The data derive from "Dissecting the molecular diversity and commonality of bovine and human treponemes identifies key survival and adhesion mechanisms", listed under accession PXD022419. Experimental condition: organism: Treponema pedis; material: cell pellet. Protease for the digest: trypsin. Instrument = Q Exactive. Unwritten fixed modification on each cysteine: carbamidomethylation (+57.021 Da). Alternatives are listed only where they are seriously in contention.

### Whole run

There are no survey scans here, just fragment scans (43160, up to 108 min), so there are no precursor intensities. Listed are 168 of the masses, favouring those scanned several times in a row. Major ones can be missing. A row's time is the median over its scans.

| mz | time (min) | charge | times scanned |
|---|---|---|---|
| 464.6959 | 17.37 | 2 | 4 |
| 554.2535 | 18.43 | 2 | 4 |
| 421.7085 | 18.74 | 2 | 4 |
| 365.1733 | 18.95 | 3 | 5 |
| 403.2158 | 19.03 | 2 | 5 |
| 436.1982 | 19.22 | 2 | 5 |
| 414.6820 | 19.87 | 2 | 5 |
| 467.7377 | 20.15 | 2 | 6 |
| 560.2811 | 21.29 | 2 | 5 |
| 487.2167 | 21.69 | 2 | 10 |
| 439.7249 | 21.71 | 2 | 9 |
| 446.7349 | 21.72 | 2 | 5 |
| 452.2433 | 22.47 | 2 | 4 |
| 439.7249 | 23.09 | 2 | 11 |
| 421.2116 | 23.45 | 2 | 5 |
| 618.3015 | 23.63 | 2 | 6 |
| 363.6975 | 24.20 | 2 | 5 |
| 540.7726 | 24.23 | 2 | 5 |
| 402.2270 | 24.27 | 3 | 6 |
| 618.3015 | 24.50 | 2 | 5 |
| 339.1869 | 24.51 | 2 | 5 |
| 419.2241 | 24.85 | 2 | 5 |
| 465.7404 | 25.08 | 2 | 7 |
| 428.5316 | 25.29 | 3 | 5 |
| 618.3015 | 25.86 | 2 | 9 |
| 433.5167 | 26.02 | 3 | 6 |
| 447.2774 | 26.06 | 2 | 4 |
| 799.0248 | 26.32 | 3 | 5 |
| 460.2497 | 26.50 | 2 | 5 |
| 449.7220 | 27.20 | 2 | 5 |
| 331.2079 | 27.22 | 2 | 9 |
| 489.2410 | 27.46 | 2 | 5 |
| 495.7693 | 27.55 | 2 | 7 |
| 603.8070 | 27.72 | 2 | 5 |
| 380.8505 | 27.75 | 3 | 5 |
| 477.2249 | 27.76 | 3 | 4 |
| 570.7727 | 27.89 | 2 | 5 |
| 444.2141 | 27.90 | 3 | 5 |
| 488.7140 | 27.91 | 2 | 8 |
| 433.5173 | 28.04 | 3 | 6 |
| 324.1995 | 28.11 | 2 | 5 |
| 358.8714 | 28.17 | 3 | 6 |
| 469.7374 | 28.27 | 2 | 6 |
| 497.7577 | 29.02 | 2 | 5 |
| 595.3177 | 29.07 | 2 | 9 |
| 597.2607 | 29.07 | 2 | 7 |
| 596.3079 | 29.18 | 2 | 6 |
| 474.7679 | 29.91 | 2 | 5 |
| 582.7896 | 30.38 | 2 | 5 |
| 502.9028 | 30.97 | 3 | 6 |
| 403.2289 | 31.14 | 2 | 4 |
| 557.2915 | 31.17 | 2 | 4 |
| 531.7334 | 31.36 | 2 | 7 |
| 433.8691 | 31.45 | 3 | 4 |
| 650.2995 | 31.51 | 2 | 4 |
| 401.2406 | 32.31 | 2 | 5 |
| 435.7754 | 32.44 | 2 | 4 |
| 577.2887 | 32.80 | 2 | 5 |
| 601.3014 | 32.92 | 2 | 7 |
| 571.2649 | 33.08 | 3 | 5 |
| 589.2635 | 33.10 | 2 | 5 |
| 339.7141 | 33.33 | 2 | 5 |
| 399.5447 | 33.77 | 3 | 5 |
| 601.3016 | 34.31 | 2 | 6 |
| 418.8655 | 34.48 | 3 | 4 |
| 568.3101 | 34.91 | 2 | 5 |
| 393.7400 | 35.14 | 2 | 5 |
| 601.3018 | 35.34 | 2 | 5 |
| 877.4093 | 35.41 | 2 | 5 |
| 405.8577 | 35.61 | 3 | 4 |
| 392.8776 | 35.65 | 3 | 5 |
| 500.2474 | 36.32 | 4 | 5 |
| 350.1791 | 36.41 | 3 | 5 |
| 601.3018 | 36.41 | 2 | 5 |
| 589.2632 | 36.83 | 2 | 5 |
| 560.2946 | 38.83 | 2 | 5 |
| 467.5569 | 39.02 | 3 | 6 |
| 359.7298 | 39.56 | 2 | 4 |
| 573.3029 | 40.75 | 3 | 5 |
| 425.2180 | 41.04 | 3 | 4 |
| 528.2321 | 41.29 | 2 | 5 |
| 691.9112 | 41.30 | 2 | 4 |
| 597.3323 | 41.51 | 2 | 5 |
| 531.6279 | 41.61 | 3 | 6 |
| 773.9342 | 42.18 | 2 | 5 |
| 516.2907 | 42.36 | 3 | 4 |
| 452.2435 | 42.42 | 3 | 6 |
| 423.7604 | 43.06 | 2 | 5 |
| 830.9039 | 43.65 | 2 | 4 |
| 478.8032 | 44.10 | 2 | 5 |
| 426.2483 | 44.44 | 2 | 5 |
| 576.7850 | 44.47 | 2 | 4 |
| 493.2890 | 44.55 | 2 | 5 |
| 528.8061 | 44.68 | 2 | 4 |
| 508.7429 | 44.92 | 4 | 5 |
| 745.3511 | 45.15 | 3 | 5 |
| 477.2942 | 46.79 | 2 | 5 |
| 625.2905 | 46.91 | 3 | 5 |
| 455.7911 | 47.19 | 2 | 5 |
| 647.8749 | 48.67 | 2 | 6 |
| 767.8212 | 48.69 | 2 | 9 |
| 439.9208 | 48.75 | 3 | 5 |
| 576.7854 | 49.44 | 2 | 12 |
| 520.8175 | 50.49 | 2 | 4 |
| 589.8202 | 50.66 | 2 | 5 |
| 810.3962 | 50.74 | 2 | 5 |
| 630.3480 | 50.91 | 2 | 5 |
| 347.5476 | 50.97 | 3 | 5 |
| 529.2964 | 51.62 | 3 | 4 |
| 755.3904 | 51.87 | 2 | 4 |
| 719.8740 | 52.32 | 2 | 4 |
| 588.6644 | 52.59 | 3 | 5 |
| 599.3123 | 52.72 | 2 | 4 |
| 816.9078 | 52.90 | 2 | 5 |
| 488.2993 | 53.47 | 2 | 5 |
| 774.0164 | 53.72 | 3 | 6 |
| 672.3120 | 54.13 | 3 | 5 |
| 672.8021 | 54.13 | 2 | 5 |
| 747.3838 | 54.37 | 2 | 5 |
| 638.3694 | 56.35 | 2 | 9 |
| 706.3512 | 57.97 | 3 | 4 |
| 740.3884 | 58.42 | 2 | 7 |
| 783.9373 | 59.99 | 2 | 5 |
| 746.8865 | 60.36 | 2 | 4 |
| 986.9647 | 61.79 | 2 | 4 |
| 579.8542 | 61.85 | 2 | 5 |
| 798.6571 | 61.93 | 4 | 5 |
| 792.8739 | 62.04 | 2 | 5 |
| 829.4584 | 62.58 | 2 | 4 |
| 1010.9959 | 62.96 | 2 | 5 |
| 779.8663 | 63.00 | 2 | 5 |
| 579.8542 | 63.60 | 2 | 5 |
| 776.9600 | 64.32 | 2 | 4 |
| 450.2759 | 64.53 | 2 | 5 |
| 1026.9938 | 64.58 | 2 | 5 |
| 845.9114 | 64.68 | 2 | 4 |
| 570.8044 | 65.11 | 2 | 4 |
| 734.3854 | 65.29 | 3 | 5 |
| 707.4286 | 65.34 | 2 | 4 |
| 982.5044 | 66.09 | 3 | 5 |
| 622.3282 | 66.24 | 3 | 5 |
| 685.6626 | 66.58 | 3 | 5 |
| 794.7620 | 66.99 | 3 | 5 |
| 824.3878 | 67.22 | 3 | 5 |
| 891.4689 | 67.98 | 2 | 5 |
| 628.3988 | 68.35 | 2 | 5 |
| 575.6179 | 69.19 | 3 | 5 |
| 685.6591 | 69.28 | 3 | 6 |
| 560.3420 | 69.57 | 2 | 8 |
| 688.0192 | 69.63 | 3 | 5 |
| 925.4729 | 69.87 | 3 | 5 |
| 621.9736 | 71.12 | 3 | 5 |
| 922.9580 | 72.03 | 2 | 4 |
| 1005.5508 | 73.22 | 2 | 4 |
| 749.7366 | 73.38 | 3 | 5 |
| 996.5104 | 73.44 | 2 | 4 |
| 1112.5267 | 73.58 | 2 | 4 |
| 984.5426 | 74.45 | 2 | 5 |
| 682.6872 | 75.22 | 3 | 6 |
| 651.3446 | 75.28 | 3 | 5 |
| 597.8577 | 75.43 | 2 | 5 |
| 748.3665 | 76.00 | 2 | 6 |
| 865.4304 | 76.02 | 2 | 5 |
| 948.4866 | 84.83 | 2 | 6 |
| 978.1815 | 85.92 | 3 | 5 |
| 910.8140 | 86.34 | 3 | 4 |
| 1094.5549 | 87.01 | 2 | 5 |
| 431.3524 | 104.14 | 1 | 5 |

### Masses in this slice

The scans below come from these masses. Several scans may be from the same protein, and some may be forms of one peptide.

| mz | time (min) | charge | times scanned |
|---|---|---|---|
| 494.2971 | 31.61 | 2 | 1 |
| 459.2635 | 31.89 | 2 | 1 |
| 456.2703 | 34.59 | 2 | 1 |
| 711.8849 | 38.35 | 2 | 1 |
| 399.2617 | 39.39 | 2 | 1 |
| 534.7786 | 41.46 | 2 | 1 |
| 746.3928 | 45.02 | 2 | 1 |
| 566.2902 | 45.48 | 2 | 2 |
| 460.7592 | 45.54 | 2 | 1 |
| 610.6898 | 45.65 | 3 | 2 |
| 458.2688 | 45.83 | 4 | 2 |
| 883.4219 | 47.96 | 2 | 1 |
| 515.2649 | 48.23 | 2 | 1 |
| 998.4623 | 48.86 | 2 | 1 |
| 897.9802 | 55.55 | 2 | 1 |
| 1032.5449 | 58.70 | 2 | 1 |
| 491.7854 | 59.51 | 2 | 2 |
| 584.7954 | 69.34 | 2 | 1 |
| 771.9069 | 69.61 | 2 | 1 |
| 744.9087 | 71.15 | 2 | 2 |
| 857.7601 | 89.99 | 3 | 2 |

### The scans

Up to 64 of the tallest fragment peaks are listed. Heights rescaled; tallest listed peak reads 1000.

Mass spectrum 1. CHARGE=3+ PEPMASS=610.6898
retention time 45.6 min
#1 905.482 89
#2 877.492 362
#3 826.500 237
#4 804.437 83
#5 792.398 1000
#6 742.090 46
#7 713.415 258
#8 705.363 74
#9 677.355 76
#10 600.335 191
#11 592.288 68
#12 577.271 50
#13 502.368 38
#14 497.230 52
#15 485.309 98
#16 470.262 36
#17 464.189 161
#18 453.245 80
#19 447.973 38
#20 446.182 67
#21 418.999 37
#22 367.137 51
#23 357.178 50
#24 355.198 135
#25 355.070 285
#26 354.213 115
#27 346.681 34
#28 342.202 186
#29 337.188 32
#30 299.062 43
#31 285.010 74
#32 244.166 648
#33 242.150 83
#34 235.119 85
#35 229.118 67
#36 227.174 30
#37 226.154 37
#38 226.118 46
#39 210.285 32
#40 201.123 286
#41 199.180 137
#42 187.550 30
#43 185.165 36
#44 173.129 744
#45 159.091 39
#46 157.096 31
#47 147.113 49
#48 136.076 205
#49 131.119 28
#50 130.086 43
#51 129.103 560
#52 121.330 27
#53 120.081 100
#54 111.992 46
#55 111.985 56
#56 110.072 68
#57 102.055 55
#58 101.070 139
Assignments:
y1 +K	147.113
y2 +P	244.166
y4 +IQ	485.309
y5 +D	600.335
y6 +L	713.415
y7 +L	826.500
b2 +TV	201.123
b8	792.398
b9 +I	905.482
b9(2+)	453.245
y1-H2O	129.103
y1-NH3	130.086
y2-H2O	226.154
y3-H2O	354.213
y3-NH3	355.198
a2	173.129
a9	877.492
int LL-CO	199.180
int QP	226.118
int LL	227.174
int DI	229.118
int PH	235.119
int IQ	242.150
int LLD	342.202
int DIQ	357.178
int HGGD	367.137
int PHGGD	464.189
int LDIQ	470.262
int PHGGDI	577.271
immonium Q	101.070
immonium H	110.072
Putative IDs: {"TVKPHGGDIVLLDIQPK": "confident, 99%"}
Protein: Anti-sigma factor antagonist (TPE_0815, S6A375, Treponema pedis)

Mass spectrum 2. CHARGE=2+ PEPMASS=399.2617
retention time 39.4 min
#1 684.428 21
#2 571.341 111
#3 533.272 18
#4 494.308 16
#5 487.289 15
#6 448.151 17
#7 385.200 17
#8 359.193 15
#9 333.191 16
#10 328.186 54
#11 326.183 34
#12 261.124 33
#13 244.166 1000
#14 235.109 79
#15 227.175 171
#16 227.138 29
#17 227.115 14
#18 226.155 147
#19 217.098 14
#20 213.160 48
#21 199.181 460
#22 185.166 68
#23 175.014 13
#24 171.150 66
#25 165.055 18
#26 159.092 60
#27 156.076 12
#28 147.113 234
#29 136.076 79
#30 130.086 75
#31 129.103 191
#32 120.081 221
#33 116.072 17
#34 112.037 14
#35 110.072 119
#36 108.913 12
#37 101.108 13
Assignments:
y1 +K	147.113
y2 +P	244.166
y3 +D	359.193
y5 +LV	571.341
y6 +I	684.428
b2 +LI	227.175
y1-H2O	129.103
y1-NH3	130.086
y2-H2O	226.155
y2-NH3	227.138
a2	199.181
int LV-CO	185.166
int LV	213.160
int LVD	328.186
immonium K	101.108
Putative IDs: {"LILVDPK": "likely, 80%", "LLLVDPK": "unlikely, 20%"}
These differ only by I and L, which have the same mass.
Protein: FtsK/SpoIIIE family protein (TPHV1_30172, A0A0B7GXG1, Treponema phagedenis)

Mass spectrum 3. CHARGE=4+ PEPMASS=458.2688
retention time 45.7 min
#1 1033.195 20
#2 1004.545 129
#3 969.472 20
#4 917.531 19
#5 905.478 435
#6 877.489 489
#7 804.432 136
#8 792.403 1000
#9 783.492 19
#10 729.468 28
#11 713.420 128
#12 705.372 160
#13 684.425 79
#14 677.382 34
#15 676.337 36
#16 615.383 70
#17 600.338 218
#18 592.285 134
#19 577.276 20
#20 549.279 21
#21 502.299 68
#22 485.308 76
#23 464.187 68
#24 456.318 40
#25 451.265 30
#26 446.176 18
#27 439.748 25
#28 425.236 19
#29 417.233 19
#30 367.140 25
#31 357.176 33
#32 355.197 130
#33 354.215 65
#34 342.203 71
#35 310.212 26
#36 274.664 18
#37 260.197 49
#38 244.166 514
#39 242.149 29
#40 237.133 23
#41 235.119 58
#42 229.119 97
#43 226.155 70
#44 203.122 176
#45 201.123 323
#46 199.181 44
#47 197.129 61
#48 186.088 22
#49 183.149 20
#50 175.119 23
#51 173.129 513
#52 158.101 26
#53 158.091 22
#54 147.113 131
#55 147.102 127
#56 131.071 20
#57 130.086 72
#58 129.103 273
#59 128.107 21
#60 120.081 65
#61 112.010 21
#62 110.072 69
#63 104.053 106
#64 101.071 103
Same neutral mass as scan 1, in a different charge state and at about the same time. Shared peaks include that scan's b2, b8, b9, y1, y2, y4, y5 and y6.
Assignments:
y1 +K	147.113
y2 +P	244.166
y4 +IQ	485.308
y5 +D	600.338
y6 +L	713.420
b2 +TV	201.123
b7	677.382
b8 +D	792.403
b9 +I	905.478
b10 +V	1004.545
y1-H2O	129.103
y1-NH3	130.086
y2-H2O	226.155
y3-H2O	354.215
y3-NH3	355.197
a2	173.129
a9	877.489
int DI	229.119
int PH	235.119
int IQ	242.149
int LLD	342.203
int DIQ	357.176
int PHGGD	464.187
int PHGGDI	577.276
immonium Q	101.071
immonium H	110.072
Putative IDs: {"TVKPHGGDIVLLDIQPK": "confident, 99%"}
Protein: Anti-sigma factor antagonist (TPE_0815, S6A375, Treponema pedis)

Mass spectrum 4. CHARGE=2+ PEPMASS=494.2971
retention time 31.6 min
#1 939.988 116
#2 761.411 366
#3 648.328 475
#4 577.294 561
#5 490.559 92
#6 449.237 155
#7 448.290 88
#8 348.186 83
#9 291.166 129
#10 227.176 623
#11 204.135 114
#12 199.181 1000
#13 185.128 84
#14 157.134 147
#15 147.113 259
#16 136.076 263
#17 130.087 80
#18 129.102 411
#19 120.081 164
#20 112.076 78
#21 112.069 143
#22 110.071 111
Assignments:
y1 +K	147.113
y2 +G	204.135
y3 +S	291.166
y4 +G	348.186
y5 +T	449.237
y7 +GA	577.294
y8 +A	648.328
y9 +I	761.411
b2 +LL	227.176
y1-H2O	129.102
y1-NH3	130.087
a2	199.181
int IA-CO	157.134
int IA	185.128
Putative IDs: {"LLIAGATGSGK": "confident, 99%"}
Protein: FtsK/SpoIIIE family protein (TPHV1_30172, A0A0B7GXG1, Treponema phagedenis)

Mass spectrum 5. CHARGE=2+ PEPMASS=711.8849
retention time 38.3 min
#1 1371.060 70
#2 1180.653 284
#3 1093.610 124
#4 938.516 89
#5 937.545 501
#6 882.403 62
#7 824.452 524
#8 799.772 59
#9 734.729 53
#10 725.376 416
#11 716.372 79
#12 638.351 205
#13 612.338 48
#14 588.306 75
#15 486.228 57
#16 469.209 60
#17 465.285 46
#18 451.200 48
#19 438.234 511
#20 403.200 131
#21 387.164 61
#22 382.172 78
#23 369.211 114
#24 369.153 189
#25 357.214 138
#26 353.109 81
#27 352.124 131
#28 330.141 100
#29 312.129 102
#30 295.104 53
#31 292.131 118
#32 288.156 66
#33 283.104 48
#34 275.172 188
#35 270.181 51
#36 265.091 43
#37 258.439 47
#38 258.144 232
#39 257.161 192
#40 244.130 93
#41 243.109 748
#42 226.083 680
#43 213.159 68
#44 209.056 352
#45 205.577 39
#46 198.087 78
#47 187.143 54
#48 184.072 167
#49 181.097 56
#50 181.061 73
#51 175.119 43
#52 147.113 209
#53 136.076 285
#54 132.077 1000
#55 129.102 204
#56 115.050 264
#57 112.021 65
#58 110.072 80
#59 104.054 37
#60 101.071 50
Assignments:
y1 +K	147.113
y2 +Q	275.172
y3 +Y	438.234
y5 +SI	638.351
y6 +S	725.376
y7 +V	824.452
y8 +I	937.545
y11 +SGV	1180.653
b2 +NQ	243.109
b3 +S	330.141
b4 +G	387.164
b5 +V	486.228
y1-H2O	129.102
y2-H2O	257.161
y2-NH3	258.144
b2-NH3	226.083
b3-H2O	312.129
b4-H2O	369.153
b5-NH3	469.209
int VI	213.159
int SGV	244.130
int GVI	270.181
int SSI	288.156
int YQ	292.131
int SGVI	357.214
immonium Q	101.071
immonium Y	136.076
Putative IDs: {"NQSGVIVSSIYQK": "confident, 99%"}
Protein: Trypsin domain/PDZ (TPE_2201, S5ZWC2, Treponema pedis)

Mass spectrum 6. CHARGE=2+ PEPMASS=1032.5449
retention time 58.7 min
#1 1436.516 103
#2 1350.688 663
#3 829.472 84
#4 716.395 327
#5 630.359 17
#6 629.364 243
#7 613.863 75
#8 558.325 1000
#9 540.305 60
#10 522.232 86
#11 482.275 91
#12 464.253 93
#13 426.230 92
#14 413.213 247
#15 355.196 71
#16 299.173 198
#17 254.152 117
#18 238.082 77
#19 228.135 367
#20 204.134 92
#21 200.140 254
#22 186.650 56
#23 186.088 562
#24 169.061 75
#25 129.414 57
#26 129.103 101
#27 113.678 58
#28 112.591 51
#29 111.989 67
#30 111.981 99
Assignments:
y2 +GK	204.134
y6	558.325
y7 +A	629.364
y8 +S	716.395
y9 +I	829.472
y14	1350.688
b2 +AN	186.088
b3 +L	299.173
b4 +N	413.213
y1-H2O	129.103
y6-H2O	540.305
b2-NH3	169.061
int NL-CO	200.140
int NL	228.135
int PSGL	355.196
int PGFYG	522.232
Putative IDs: {"ANLNISTPGFYGISAPSGLGK": "probable, 90%"}
Protein: ABC transporter ATP-binding protein/permease (TPE_1370, S5ZUK1, Treponema pedis)

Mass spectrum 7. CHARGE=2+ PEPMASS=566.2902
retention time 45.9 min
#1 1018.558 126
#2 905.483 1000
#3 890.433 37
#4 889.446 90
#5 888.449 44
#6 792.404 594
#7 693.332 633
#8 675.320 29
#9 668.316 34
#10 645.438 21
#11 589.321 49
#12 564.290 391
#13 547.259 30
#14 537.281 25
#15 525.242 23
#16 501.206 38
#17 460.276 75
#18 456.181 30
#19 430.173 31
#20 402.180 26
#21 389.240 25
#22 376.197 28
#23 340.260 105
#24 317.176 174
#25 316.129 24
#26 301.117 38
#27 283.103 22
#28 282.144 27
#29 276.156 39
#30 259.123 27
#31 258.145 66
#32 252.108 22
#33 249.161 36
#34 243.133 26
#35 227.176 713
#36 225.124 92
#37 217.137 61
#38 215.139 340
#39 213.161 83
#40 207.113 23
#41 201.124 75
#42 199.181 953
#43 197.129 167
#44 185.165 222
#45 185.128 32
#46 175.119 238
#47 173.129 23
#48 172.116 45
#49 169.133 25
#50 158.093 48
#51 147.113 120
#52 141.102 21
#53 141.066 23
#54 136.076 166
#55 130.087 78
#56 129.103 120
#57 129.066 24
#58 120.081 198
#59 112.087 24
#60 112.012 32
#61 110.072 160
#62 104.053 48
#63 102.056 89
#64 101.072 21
Assignments:
y1 +K	147.113
y2 +E	276.156
y3 +L	389.240
y4 +A	460.276
y5 +E	589.321
y8 +GGW	889.446
b2 +EL	243.133
y1-H2O	129.103
y1-NH3	130.087
y2-H2O	258.145
b2-H2O	225.124
b3-H2O	282.144
b5-H2O	525.242
a1	102.056
a2	215.139
Putative IDs: {"ELGGWEALEK": "probable, 90%"}
Protein: Alpha-amylase (TPE_0144, S5ZRJ3, Treponema pedis)
Another precursor seems to contribute: IILVEGNFAR/2 at m/z 566.33, with y1 175.119, b2 227.176, b3 340.260, y5 564.290, y6 693.332, y7 792.404, y8 905.483

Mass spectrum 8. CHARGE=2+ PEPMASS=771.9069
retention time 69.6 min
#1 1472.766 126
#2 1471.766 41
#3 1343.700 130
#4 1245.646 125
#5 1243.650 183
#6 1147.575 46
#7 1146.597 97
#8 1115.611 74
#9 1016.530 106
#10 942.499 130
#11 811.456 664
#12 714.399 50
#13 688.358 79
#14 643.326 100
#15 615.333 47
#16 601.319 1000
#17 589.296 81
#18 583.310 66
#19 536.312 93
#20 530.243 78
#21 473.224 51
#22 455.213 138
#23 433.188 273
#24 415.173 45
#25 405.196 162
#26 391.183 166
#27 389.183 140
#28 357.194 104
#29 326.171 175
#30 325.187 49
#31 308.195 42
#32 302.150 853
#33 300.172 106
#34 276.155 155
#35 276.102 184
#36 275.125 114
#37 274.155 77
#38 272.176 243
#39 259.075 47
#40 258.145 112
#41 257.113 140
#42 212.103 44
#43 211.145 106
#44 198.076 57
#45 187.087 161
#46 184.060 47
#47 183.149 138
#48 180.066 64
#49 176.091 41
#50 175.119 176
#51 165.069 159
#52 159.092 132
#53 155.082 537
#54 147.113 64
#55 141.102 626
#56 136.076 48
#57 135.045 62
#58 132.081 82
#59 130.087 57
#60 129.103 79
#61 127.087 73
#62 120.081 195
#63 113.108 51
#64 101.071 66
Assignments:
y1 +K	147.113
y2 +E	276.155
y3 +D	391.183
y6 +LPI	714.399
y7 +P	811.456
y10 +GFM	1146.597
y11 +P	1243.650
b2 +LW	300.172
b5 +PGF	601.319
b8 +MPL	942.499
y1-H2O	129.103
y1-NH3	130.087
y2-H2O	258.145
b5-H2O	583.310
a2	272.176
int PGF	302.150
int PLP	308.195
int PID	326.171
int PIDE	455.213
int PGFMP	530.243
int PLPID	536.312
int PGFMPL	643.326
immonium F	120.081
immonium W	159.092
Putative IDs: {"LWPGFMPLPIDEK": "confident, 99%"}
Protein: Trypsin domain/PDZ (TPE_2201, S5ZWC2, Treponema pedis)

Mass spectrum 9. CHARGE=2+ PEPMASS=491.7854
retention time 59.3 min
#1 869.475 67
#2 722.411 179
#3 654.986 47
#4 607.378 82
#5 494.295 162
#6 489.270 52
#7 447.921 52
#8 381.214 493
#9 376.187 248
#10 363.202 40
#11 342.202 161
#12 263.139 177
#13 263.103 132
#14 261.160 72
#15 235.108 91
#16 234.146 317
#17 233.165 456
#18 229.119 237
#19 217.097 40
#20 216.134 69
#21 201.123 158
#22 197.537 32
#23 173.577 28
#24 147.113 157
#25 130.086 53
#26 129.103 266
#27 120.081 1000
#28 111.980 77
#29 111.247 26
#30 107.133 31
Assignments:
y1 +K	147.113
y3 +AY	381.214
y4 +L	494.295
y7 +LDF	869.475
b3 +LLD	342.202
b4 +F	489.270
y1-H2O	129.103
y1-NH3	130.086
y3-H2O	363.202
int LD-CO	201.123
int LD	229.119
int FL-CO	233.165
int AY	235.108
int FL	261.160
int DF	263.103
int LDF	376.187
immonium F	120.081
Putative IDs: {"LLDFLAYK": "probable, 95%"}
Protein: Peptidase S8/S53 domain-containing protein (TPE_0995, S6A3E5, Treponema pedis)

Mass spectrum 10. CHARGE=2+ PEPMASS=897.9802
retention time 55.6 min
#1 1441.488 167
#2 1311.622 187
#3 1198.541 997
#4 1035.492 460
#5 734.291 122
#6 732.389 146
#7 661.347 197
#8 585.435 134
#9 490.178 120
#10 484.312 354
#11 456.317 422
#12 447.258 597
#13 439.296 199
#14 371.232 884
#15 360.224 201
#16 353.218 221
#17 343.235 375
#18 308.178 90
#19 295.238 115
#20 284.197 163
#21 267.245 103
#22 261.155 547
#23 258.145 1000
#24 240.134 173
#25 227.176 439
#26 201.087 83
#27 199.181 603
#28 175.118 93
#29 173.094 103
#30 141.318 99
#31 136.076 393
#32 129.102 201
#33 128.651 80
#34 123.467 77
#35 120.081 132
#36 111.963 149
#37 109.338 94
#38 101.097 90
Assignments:
y3 +GGK	261.155
y4 +V	360.224
y5 +S	447.258
y7 +DV	661.347
y8 +A	732.389
y11 +SDT	1035.492
y12 +Y	1198.541
y13 +L	1311.622
b2 +IL	227.176
b4 +SG	371.232
b5 +L	484.312
y1-H2O	129.102
b4-H2O	353.218
a2	199.181
a4	343.235
a5	456.317
int LSG-H2O	240.134
int LSG	258.145
int GLL	284.197
immonium Y	136.076
Putative IDs: {"ILSGLLYSDTADVSVGGK": "confident, 99%"}
Protein: ABC transporter ATP-binding protein/permease (TPE_1370, S5ZUK1, Treponema pedis)

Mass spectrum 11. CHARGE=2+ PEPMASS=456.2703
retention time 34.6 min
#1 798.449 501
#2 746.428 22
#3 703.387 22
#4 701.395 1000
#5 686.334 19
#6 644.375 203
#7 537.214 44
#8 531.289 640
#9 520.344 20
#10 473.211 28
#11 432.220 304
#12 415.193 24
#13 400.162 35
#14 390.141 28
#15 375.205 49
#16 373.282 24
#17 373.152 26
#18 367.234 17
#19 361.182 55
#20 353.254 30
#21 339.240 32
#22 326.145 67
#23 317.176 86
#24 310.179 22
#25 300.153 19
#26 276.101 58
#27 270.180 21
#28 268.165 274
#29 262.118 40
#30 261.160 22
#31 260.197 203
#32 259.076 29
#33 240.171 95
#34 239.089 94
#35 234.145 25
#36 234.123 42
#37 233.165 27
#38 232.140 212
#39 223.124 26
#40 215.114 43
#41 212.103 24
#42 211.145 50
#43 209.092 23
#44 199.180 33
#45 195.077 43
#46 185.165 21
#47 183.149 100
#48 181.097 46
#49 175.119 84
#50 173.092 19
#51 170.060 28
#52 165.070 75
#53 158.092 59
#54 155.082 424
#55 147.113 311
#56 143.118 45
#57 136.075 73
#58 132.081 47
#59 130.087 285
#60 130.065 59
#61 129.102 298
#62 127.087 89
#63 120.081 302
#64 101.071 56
Assignments:
y1 +R	175.119
y2 +G	232.140
y3 +E	361.182
y4 +A	432.220
y5 +V	531.289
y6 +I	644.375
y7 +G	701.395
y8 +P	798.449
b2 +LP	211.145
b3 +G	268.165
y1-NH3	158.092
y2-NH3	215.114
y4-NH3	415.193
a2	183.149
a3	240.171
int PG-CO	127.087
int PG	155.082
int GIV	270.180
int VAE	300.153
int PGIV	367.234
Putative IDs: {"LPGIVAEGR": "confident, 99%"}
Protein: Antithrombin-III (SERPINC1, P41361, Bos taurus), a common contaminant

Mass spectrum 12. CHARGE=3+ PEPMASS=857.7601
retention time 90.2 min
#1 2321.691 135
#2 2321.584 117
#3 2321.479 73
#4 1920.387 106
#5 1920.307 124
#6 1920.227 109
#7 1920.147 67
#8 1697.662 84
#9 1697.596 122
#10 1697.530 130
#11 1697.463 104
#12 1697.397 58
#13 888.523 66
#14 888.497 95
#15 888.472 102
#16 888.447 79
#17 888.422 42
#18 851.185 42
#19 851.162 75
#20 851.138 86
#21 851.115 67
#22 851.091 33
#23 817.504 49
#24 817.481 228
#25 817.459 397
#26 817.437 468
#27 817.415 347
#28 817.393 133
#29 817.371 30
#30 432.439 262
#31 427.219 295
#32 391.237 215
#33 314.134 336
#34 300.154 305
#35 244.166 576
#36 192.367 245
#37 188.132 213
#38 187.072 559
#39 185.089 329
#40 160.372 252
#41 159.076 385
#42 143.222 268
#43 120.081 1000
Assignments:
y2 +PK	244.166
y3 +F	391.237
y7	817.437
y8 +A	888.472
b2 +DA	187.072
b3 +L	300.154
a2	159.076
int PSE	314.134
int PSEI	427.219
immonium F	120.081
Putative IDs: {"DALSDAVAFFQTASSTAAPSEIFPK": "probable, 90%"}
Protein: Anti-sigma factor antagonist (TPE_0815, S6A375, Treponema pedis)

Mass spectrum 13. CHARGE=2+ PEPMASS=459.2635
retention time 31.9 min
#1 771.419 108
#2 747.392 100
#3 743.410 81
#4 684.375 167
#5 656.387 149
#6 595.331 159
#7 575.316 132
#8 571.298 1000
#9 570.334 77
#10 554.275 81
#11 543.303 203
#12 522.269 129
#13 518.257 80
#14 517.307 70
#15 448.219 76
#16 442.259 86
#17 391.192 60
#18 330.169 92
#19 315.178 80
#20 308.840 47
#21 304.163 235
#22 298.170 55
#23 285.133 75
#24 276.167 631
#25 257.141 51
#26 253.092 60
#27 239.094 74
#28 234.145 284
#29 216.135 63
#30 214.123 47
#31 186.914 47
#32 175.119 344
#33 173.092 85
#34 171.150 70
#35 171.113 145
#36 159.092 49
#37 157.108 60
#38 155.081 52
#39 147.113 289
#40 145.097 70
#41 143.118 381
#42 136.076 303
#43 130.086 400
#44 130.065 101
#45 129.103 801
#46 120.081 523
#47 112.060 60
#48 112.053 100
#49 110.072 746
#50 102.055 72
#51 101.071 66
Assignments:
y1 +K	147.113
y2 +S	234.145
b3 +RVW	442.259
b4 +E	571.298
b5 +L	684.375
b6 +S	771.419
y1-H2O	129.103
y1-NH3	130.086
y2-H2O	216.135
y6-H2O	743.410
b4-NH3	554.275
a4	543.303
a5	656.387
int ELS	330.169
immonium E	102.055
immonium W	159.092
Putative IDs: {"RVWELSK": "likely, 70%"}
Protein: Antithrombin-III (SERPINC1, P41361, Bos taurus), a common contaminant, if the peptide is right

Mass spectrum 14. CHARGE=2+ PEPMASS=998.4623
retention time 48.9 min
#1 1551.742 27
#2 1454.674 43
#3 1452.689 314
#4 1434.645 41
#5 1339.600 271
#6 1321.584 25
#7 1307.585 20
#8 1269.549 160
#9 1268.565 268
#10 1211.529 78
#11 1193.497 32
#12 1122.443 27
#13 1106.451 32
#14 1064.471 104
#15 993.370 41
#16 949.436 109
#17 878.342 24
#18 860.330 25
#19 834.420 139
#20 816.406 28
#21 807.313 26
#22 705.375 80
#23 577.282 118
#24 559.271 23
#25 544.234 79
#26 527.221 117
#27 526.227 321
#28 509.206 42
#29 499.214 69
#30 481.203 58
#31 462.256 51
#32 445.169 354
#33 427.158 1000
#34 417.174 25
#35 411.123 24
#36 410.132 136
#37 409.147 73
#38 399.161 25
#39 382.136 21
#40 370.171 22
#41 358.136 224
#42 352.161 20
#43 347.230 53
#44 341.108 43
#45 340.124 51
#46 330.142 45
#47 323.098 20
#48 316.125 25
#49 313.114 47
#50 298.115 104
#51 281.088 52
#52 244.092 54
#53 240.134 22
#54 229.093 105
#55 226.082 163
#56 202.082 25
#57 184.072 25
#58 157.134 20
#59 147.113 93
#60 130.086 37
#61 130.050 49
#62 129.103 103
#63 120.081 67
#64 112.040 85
Assignments:
y1 +K	147.113
y3 +SL	347.230
y4 +D	462.256
y5 +D	577.282
y6 +K	705.375
y7 +E	834.420
y8 +D	949.436
y9 +D	1064.471
y10 +F	1211.529
y11 +G	1268.565
y12 +A	1339.600
y13 +I	1452.689
y14 +V	1551.742
b1 +[+42.0106]-S	130.050
b2 +N	244.092
b3 +N	358.136
b4 +S	445.169
b5 +V	544.234
y1-H2O	129.103
y1-NH3	130.086
y5-H2O	559.271
y7-H2O	816.406
y12-H2O	1321.584
b2-H2O	226.082
b3-H2O	340.124
b3-NH3	341.108
b4-H2O	427.158
b5-H2O	526.227
a3	330.142
a4	417.174
int NS-H2O	184.072
int NS	202.082
int NN	229.093
int NNS-H2O	298.115
int NNS	316.125
immonium F	120.081
Putative IDs: {"[+42.0106]-SNNSVIAGFDDEKDDSLK": "confident, 99%"}
Protein: Anti-sigma factor antagonist (TPE_0815, S6A375, Treponema pedis)

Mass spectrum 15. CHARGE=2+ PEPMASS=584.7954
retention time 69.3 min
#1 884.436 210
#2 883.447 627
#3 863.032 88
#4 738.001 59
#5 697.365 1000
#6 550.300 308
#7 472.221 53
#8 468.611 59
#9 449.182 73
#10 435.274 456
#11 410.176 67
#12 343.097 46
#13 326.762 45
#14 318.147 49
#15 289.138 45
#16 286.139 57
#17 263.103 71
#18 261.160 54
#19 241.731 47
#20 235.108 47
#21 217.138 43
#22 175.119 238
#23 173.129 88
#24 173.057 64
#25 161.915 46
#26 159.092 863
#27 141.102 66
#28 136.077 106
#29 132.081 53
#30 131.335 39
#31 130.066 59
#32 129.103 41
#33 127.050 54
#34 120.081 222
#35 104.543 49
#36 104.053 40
Assignments:
y1 +R	175.119
y3 +FI	435.274
y4 +D	550.300
y5 +F	697.365
y6 +W	883.447
b2 +GD	173.057
b3 +I	286.139
b4 +W	472.221
int FD-CO	235.108
int FI	261.160
int FD	263.103
int WFD	449.182
immonium F	120.081
immonium W	159.092
Putative IDs: {"GDIWFDFIR": "confident, 99%"}
Protein: Trypsin domain/PDZ (TPE_2201, S5ZWC2, Treponema pedis)

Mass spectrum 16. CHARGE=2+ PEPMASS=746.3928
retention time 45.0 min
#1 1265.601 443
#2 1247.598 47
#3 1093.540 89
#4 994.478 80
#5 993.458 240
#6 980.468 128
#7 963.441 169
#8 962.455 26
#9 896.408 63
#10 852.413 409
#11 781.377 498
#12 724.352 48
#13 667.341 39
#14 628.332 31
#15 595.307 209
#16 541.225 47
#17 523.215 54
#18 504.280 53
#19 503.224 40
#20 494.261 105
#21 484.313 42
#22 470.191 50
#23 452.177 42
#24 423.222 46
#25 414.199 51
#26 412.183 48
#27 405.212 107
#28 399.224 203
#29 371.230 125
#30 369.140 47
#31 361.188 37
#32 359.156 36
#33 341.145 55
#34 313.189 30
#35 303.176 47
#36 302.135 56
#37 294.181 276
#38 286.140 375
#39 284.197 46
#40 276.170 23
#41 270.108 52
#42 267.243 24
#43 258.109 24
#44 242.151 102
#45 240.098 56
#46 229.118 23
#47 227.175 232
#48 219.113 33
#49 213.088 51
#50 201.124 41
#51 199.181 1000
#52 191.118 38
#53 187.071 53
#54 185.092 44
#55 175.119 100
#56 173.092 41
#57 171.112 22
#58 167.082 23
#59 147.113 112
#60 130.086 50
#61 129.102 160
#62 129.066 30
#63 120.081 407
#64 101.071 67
Assignments:
y1 +K	147.113
y2 +F	294.181
y3 +E	423.222
y4 +A	494.261
y5 +T	595.307
y6 +E	724.352
y7 +G	781.377
y8 +A	852.413
y9 +Q	980.468
y12 +GDL	1265.601
b2 +II	227.175
b3 +G	284.197
b4 +D	399.224
y1-H2O	129.102
y1-NH3	130.086
y2-H2O	276.170
y3-H2O	405.212
y9-H2O	962.455
y9-NH3	963.441
y12-H2O	1247.598
a2	199.181
int AG	129.066
int IG	171.112
int TA	173.092
int GE	187.071
int DL-CO	201.124
int DL	229.118
int AGE-H2O	240.098
int LQ	242.151
int AGE	258.109
int IGD	286.140
int ETA	302.135
int LQA	313.189
int AGET	359.156
int GDLQ	414.199
immonium Q	101.071
immonium F	120.081
Putative IDs: {"IIGDLQAGETAEFK": "confident, 99%"}
Protein: Trypsin domain/PDZ (TPE_2201, S5ZWC2, Treponema pedis)
Another precursor seems to contribute: LKEQEIPSGFNPDNYTVER/3 at m/z 746.04, with y1 175.119, b3 371.230, y4 504.280, b5 628.332, y5 667.341, y7 896.408, y8 993.458

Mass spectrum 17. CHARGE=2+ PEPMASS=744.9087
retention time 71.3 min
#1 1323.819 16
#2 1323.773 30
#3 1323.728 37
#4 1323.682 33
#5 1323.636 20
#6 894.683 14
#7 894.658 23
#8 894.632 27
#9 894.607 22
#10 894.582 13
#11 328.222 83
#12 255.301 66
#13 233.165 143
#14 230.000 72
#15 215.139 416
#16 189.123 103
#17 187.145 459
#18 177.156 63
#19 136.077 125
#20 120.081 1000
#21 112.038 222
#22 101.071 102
Assignments:
y2 +LG	189.123
b2 +TI	215.139
b3 +L	328.222
a2	187.145
immonium Q	101.071
immonium F	120.081
Putative IDs: {"TILAIDNNAQVFLG": "possible, 55%"}
Protein: Anti-sigma factor antagonist (TPE_0815, S6A375, Treponema pedis), if the peptide is right

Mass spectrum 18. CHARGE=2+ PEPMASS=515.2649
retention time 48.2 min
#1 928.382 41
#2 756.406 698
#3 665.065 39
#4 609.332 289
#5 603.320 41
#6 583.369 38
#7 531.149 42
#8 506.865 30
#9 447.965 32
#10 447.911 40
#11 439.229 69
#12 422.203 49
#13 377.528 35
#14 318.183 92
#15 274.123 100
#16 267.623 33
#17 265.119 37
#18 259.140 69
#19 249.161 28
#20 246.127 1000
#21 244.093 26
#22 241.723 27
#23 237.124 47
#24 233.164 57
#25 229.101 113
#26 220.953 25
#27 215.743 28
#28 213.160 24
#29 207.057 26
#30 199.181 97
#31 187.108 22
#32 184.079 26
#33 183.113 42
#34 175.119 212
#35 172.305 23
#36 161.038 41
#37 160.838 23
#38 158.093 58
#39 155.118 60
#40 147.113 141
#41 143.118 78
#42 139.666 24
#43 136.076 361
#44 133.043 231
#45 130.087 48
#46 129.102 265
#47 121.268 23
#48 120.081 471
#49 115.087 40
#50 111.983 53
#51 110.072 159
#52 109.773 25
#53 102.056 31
Assignments:
y1 +R	175.119
y3 +YT	439.229
y5 +GI	609.332
y6 +F	756.406
b2 +CL	274.123
y1-NH3	158.093
y2-NH3	259.140
y3-NH3	422.203
a1	133.043
a2	246.127
int YT-CO	237.124
int YT	265.119
int LFG	318.183
immonium F	120.081
immonium Y	136.076
Putative IDs: {"CLFGIYTR": "probable, 95%"}
Protein: Ribose/galactose/methyl galactoside import ATP-binding protein (mglA, S5ZRS2, Treponema pedis)

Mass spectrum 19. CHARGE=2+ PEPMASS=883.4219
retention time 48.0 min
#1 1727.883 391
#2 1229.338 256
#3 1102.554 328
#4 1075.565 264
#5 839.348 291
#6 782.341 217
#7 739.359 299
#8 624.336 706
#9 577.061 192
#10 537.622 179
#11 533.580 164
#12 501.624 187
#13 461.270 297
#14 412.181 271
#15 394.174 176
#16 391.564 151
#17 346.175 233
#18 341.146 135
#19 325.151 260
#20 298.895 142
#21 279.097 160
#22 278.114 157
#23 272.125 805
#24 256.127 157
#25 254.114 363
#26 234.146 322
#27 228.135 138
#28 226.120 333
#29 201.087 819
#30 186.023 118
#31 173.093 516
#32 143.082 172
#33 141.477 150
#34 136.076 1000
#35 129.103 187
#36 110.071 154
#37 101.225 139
Assignments:
y2 +SK	234.146
y4 +NI	461.270
y5 +Y	624.336
y6 +D	739.359
y9 +SLY	1102.554
b2 +EA	201.087
b3 +A	272.125
y1-H2O	129.103
b3-H2O	254.114
b4-H2O	325.151
b5-H2O	412.181
a2	173.093
int AA	143.082
int NI	228.135
int YN	278.114
int YD	279.097
immonium Y	136.076
Putative IDs: {"EAAASAYSLYDYNISK": "probable, 90%"}
Protein: Alpha-amylase (TPE_0144, S5ZRJ3, Treponema pedis)

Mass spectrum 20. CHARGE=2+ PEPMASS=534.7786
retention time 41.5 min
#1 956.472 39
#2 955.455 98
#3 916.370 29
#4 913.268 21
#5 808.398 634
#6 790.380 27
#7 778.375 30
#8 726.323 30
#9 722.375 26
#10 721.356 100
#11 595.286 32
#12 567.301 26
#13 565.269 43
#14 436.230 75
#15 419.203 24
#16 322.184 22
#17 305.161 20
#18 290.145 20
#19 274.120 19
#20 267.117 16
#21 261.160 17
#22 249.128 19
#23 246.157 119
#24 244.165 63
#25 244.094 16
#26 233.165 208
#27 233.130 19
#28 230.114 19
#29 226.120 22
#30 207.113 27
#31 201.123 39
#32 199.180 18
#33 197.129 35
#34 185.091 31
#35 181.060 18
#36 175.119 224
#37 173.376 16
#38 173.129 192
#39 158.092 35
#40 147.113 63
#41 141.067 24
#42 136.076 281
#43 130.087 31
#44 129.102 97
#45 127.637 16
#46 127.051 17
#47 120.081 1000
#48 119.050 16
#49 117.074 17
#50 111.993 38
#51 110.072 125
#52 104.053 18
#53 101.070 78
Assignments:
y1 +R	175.119
y2 +F	322.184
y3 +N	436.230
y4 +E	565.269
y6 +GV	721.356
y7 +S	808.398
y8 +F	955.455
b2 +IF	261.160
y1-NH3	158.092
y2-NH3	305.161
y3-NH3	419.203
y7-H2O	790.380
a2	233.165
int EN	244.094
immonium F	120.081
Putative IDs: {"IFSGVENFR": "confident, 99%"}
Protein: Alpha-amylase (TPE_0144, S5ZRJ3, Treponema pedis)

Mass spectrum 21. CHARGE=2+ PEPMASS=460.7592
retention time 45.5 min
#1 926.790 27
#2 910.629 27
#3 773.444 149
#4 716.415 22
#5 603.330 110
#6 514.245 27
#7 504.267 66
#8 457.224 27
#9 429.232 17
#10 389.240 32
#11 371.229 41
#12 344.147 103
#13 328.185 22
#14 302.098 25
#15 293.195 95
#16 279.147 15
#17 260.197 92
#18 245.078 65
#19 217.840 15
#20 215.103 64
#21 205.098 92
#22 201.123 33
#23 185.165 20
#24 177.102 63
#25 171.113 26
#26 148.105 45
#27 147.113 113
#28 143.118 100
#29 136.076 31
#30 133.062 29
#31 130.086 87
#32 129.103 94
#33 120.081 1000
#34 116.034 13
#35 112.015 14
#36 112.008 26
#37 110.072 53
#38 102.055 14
Assignments:
y1 +K	147.113
y2 +I	260.197
y3 +E	389.240
y4 +D	504.267
y5 +V	603.330
y6 +I	716.415
y7 +G	773.444
b2 +FG	205.098
y1-H2O	129.103
y1-NH3	130.086
y3-H2O	371.229
a2	177.102
int GI-CO	143.118
int GI	171.113
int VD	215.103
int DE	245.078
int IVD	328.185
int VDE	344.147
immonium E	102.055
immonium F	120.081
Putative IDs: {"FGIVDEIK": "confident, 99%"}
Protein: Ribose/galactose/methyl galactoside import ATP-binding protein (mglA, S5ZRS2, Treponema pedis)

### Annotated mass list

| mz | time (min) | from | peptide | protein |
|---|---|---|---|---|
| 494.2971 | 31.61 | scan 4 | LLIAGATGSGK | FtsK/SpoIIIE family protein (A0A0B7GXG1) |
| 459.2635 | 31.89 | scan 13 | RVWELSK (uncertain) | SERPINC1 of Bos taurus, a contaminant, if the peptide is right |
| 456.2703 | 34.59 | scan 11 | LPGIVAEGR | SERPINC1 of Bos taurus, a contaminant |
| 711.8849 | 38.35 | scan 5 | NQSGVIVSSIYQK | Trypsin domain/PDZ (S5ZWC2) |
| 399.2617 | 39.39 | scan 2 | LILVDPK (I or L uncertain) | FtsK/SpoIIIE family protein (A0A0B7GXG1) |
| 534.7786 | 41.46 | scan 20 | IFSGVENFR | Alpha-amylase (S5ZRJ3) |
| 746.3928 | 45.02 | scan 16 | IIGDLQAGETAEFK | Trypsin domain/PDZ (S5ZWC2) |
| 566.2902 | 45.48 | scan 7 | ELGGWEALEK | Alpha-amylase (S5ZRJ3) |
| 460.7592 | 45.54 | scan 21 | FGIVDEIK | mglA |
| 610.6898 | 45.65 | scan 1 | TVKPHGGDIVLLDIQPK | Anti-sigma factor antagonist (S6A375) |
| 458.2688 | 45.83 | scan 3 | TVKPHGGDIVLLDIQPK | Anti-sigma factor antagonist (S6A375) |
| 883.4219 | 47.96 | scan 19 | EAAASAYSLYDYNISK | Alpha-amylase (S5ZRJ3) |
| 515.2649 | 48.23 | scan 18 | CLFGIYTR | mglA |
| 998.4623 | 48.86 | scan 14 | [+42.0106]-SNNSVIAGFDDEKDDSLK | Anti-sigma factor antagonist (S6A375) |
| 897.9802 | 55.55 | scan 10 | ILSGLLYSDTADVSVGGK | ABC transporter ATP-binding protein/permease (S5ZUK1) |
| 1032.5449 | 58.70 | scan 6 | ANLNISTPGFYGISAPSGLGK | ABC transporter ATP-binding protein/permease (S5ZUK1) |
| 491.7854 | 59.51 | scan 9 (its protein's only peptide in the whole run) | LLDFLAYK | Peptidase S8/S53 domain-containing protein (S6A3E5) (rests on one peptide) |
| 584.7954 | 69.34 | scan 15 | GDIWFDFIR | Trypsin domain/PDZ (S5ZWC2) |
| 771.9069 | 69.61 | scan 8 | LWPGFMPLPIDEK | Trypsin domain/PDZ (S5ZWC2) |
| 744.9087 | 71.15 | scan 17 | TILAIDNNAQVFLG (uncertain) | Anti-sigma factor antagonist (S6A375), if the peptide is right |
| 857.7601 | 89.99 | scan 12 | DALSDAVAFFQTASSTAAPSEIFPK | Anti-sigma factor antagonist (S6A375) |

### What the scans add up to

- Scans 1, 3, 12 and 14: 3 peptides of Anti-sigma factor antagonist (TPE_0815, S6A375, Treponema pedis). These scans cover residues 2-19, 87-103 and 121-145 of its 184 residues. Scan 17 may belong here too.
- Scans 2 and 4: 2 peptides of FtsK/SpoIIIE family protein (TPHV1_30172, A0A0B7GXG1, Treponema phagedenis). These scans cover residues 777-787 and 809-815 of its 1095 residues.
- Scans 5, 8, 15 and 16: 4 peptides of Trypsin domain/PDZ (TPE_2201, S5ZWC2, Treponema pedis). These scans cover residues 362-375, 403-415, 425-437 and 474-482 of its 494 residues.
- Scans 6 and 10: 2 peptides of ABC transporter ATP-binding protein/permease (TPE_1370, S5ZUK1, Treponema pedis). These scans cover residues 342-362 and 368-385 of its 528 residues.
- Scans 7, 19 and 20: 3 peptides of Alpha-amylase (TPE_0144, S5ZRJ3, Treponema pedis). These scans cover residues 369-394 and 731-739 of its 1174 residues.
- Scans 18 and 21: 2 peptides of Ribose/galactose/methyl galactoside import ATP-binding protein (mglA, S5ZRS2, Treponema pedis). These scans cover residues 55-62 and 115-122 of its 502 residues.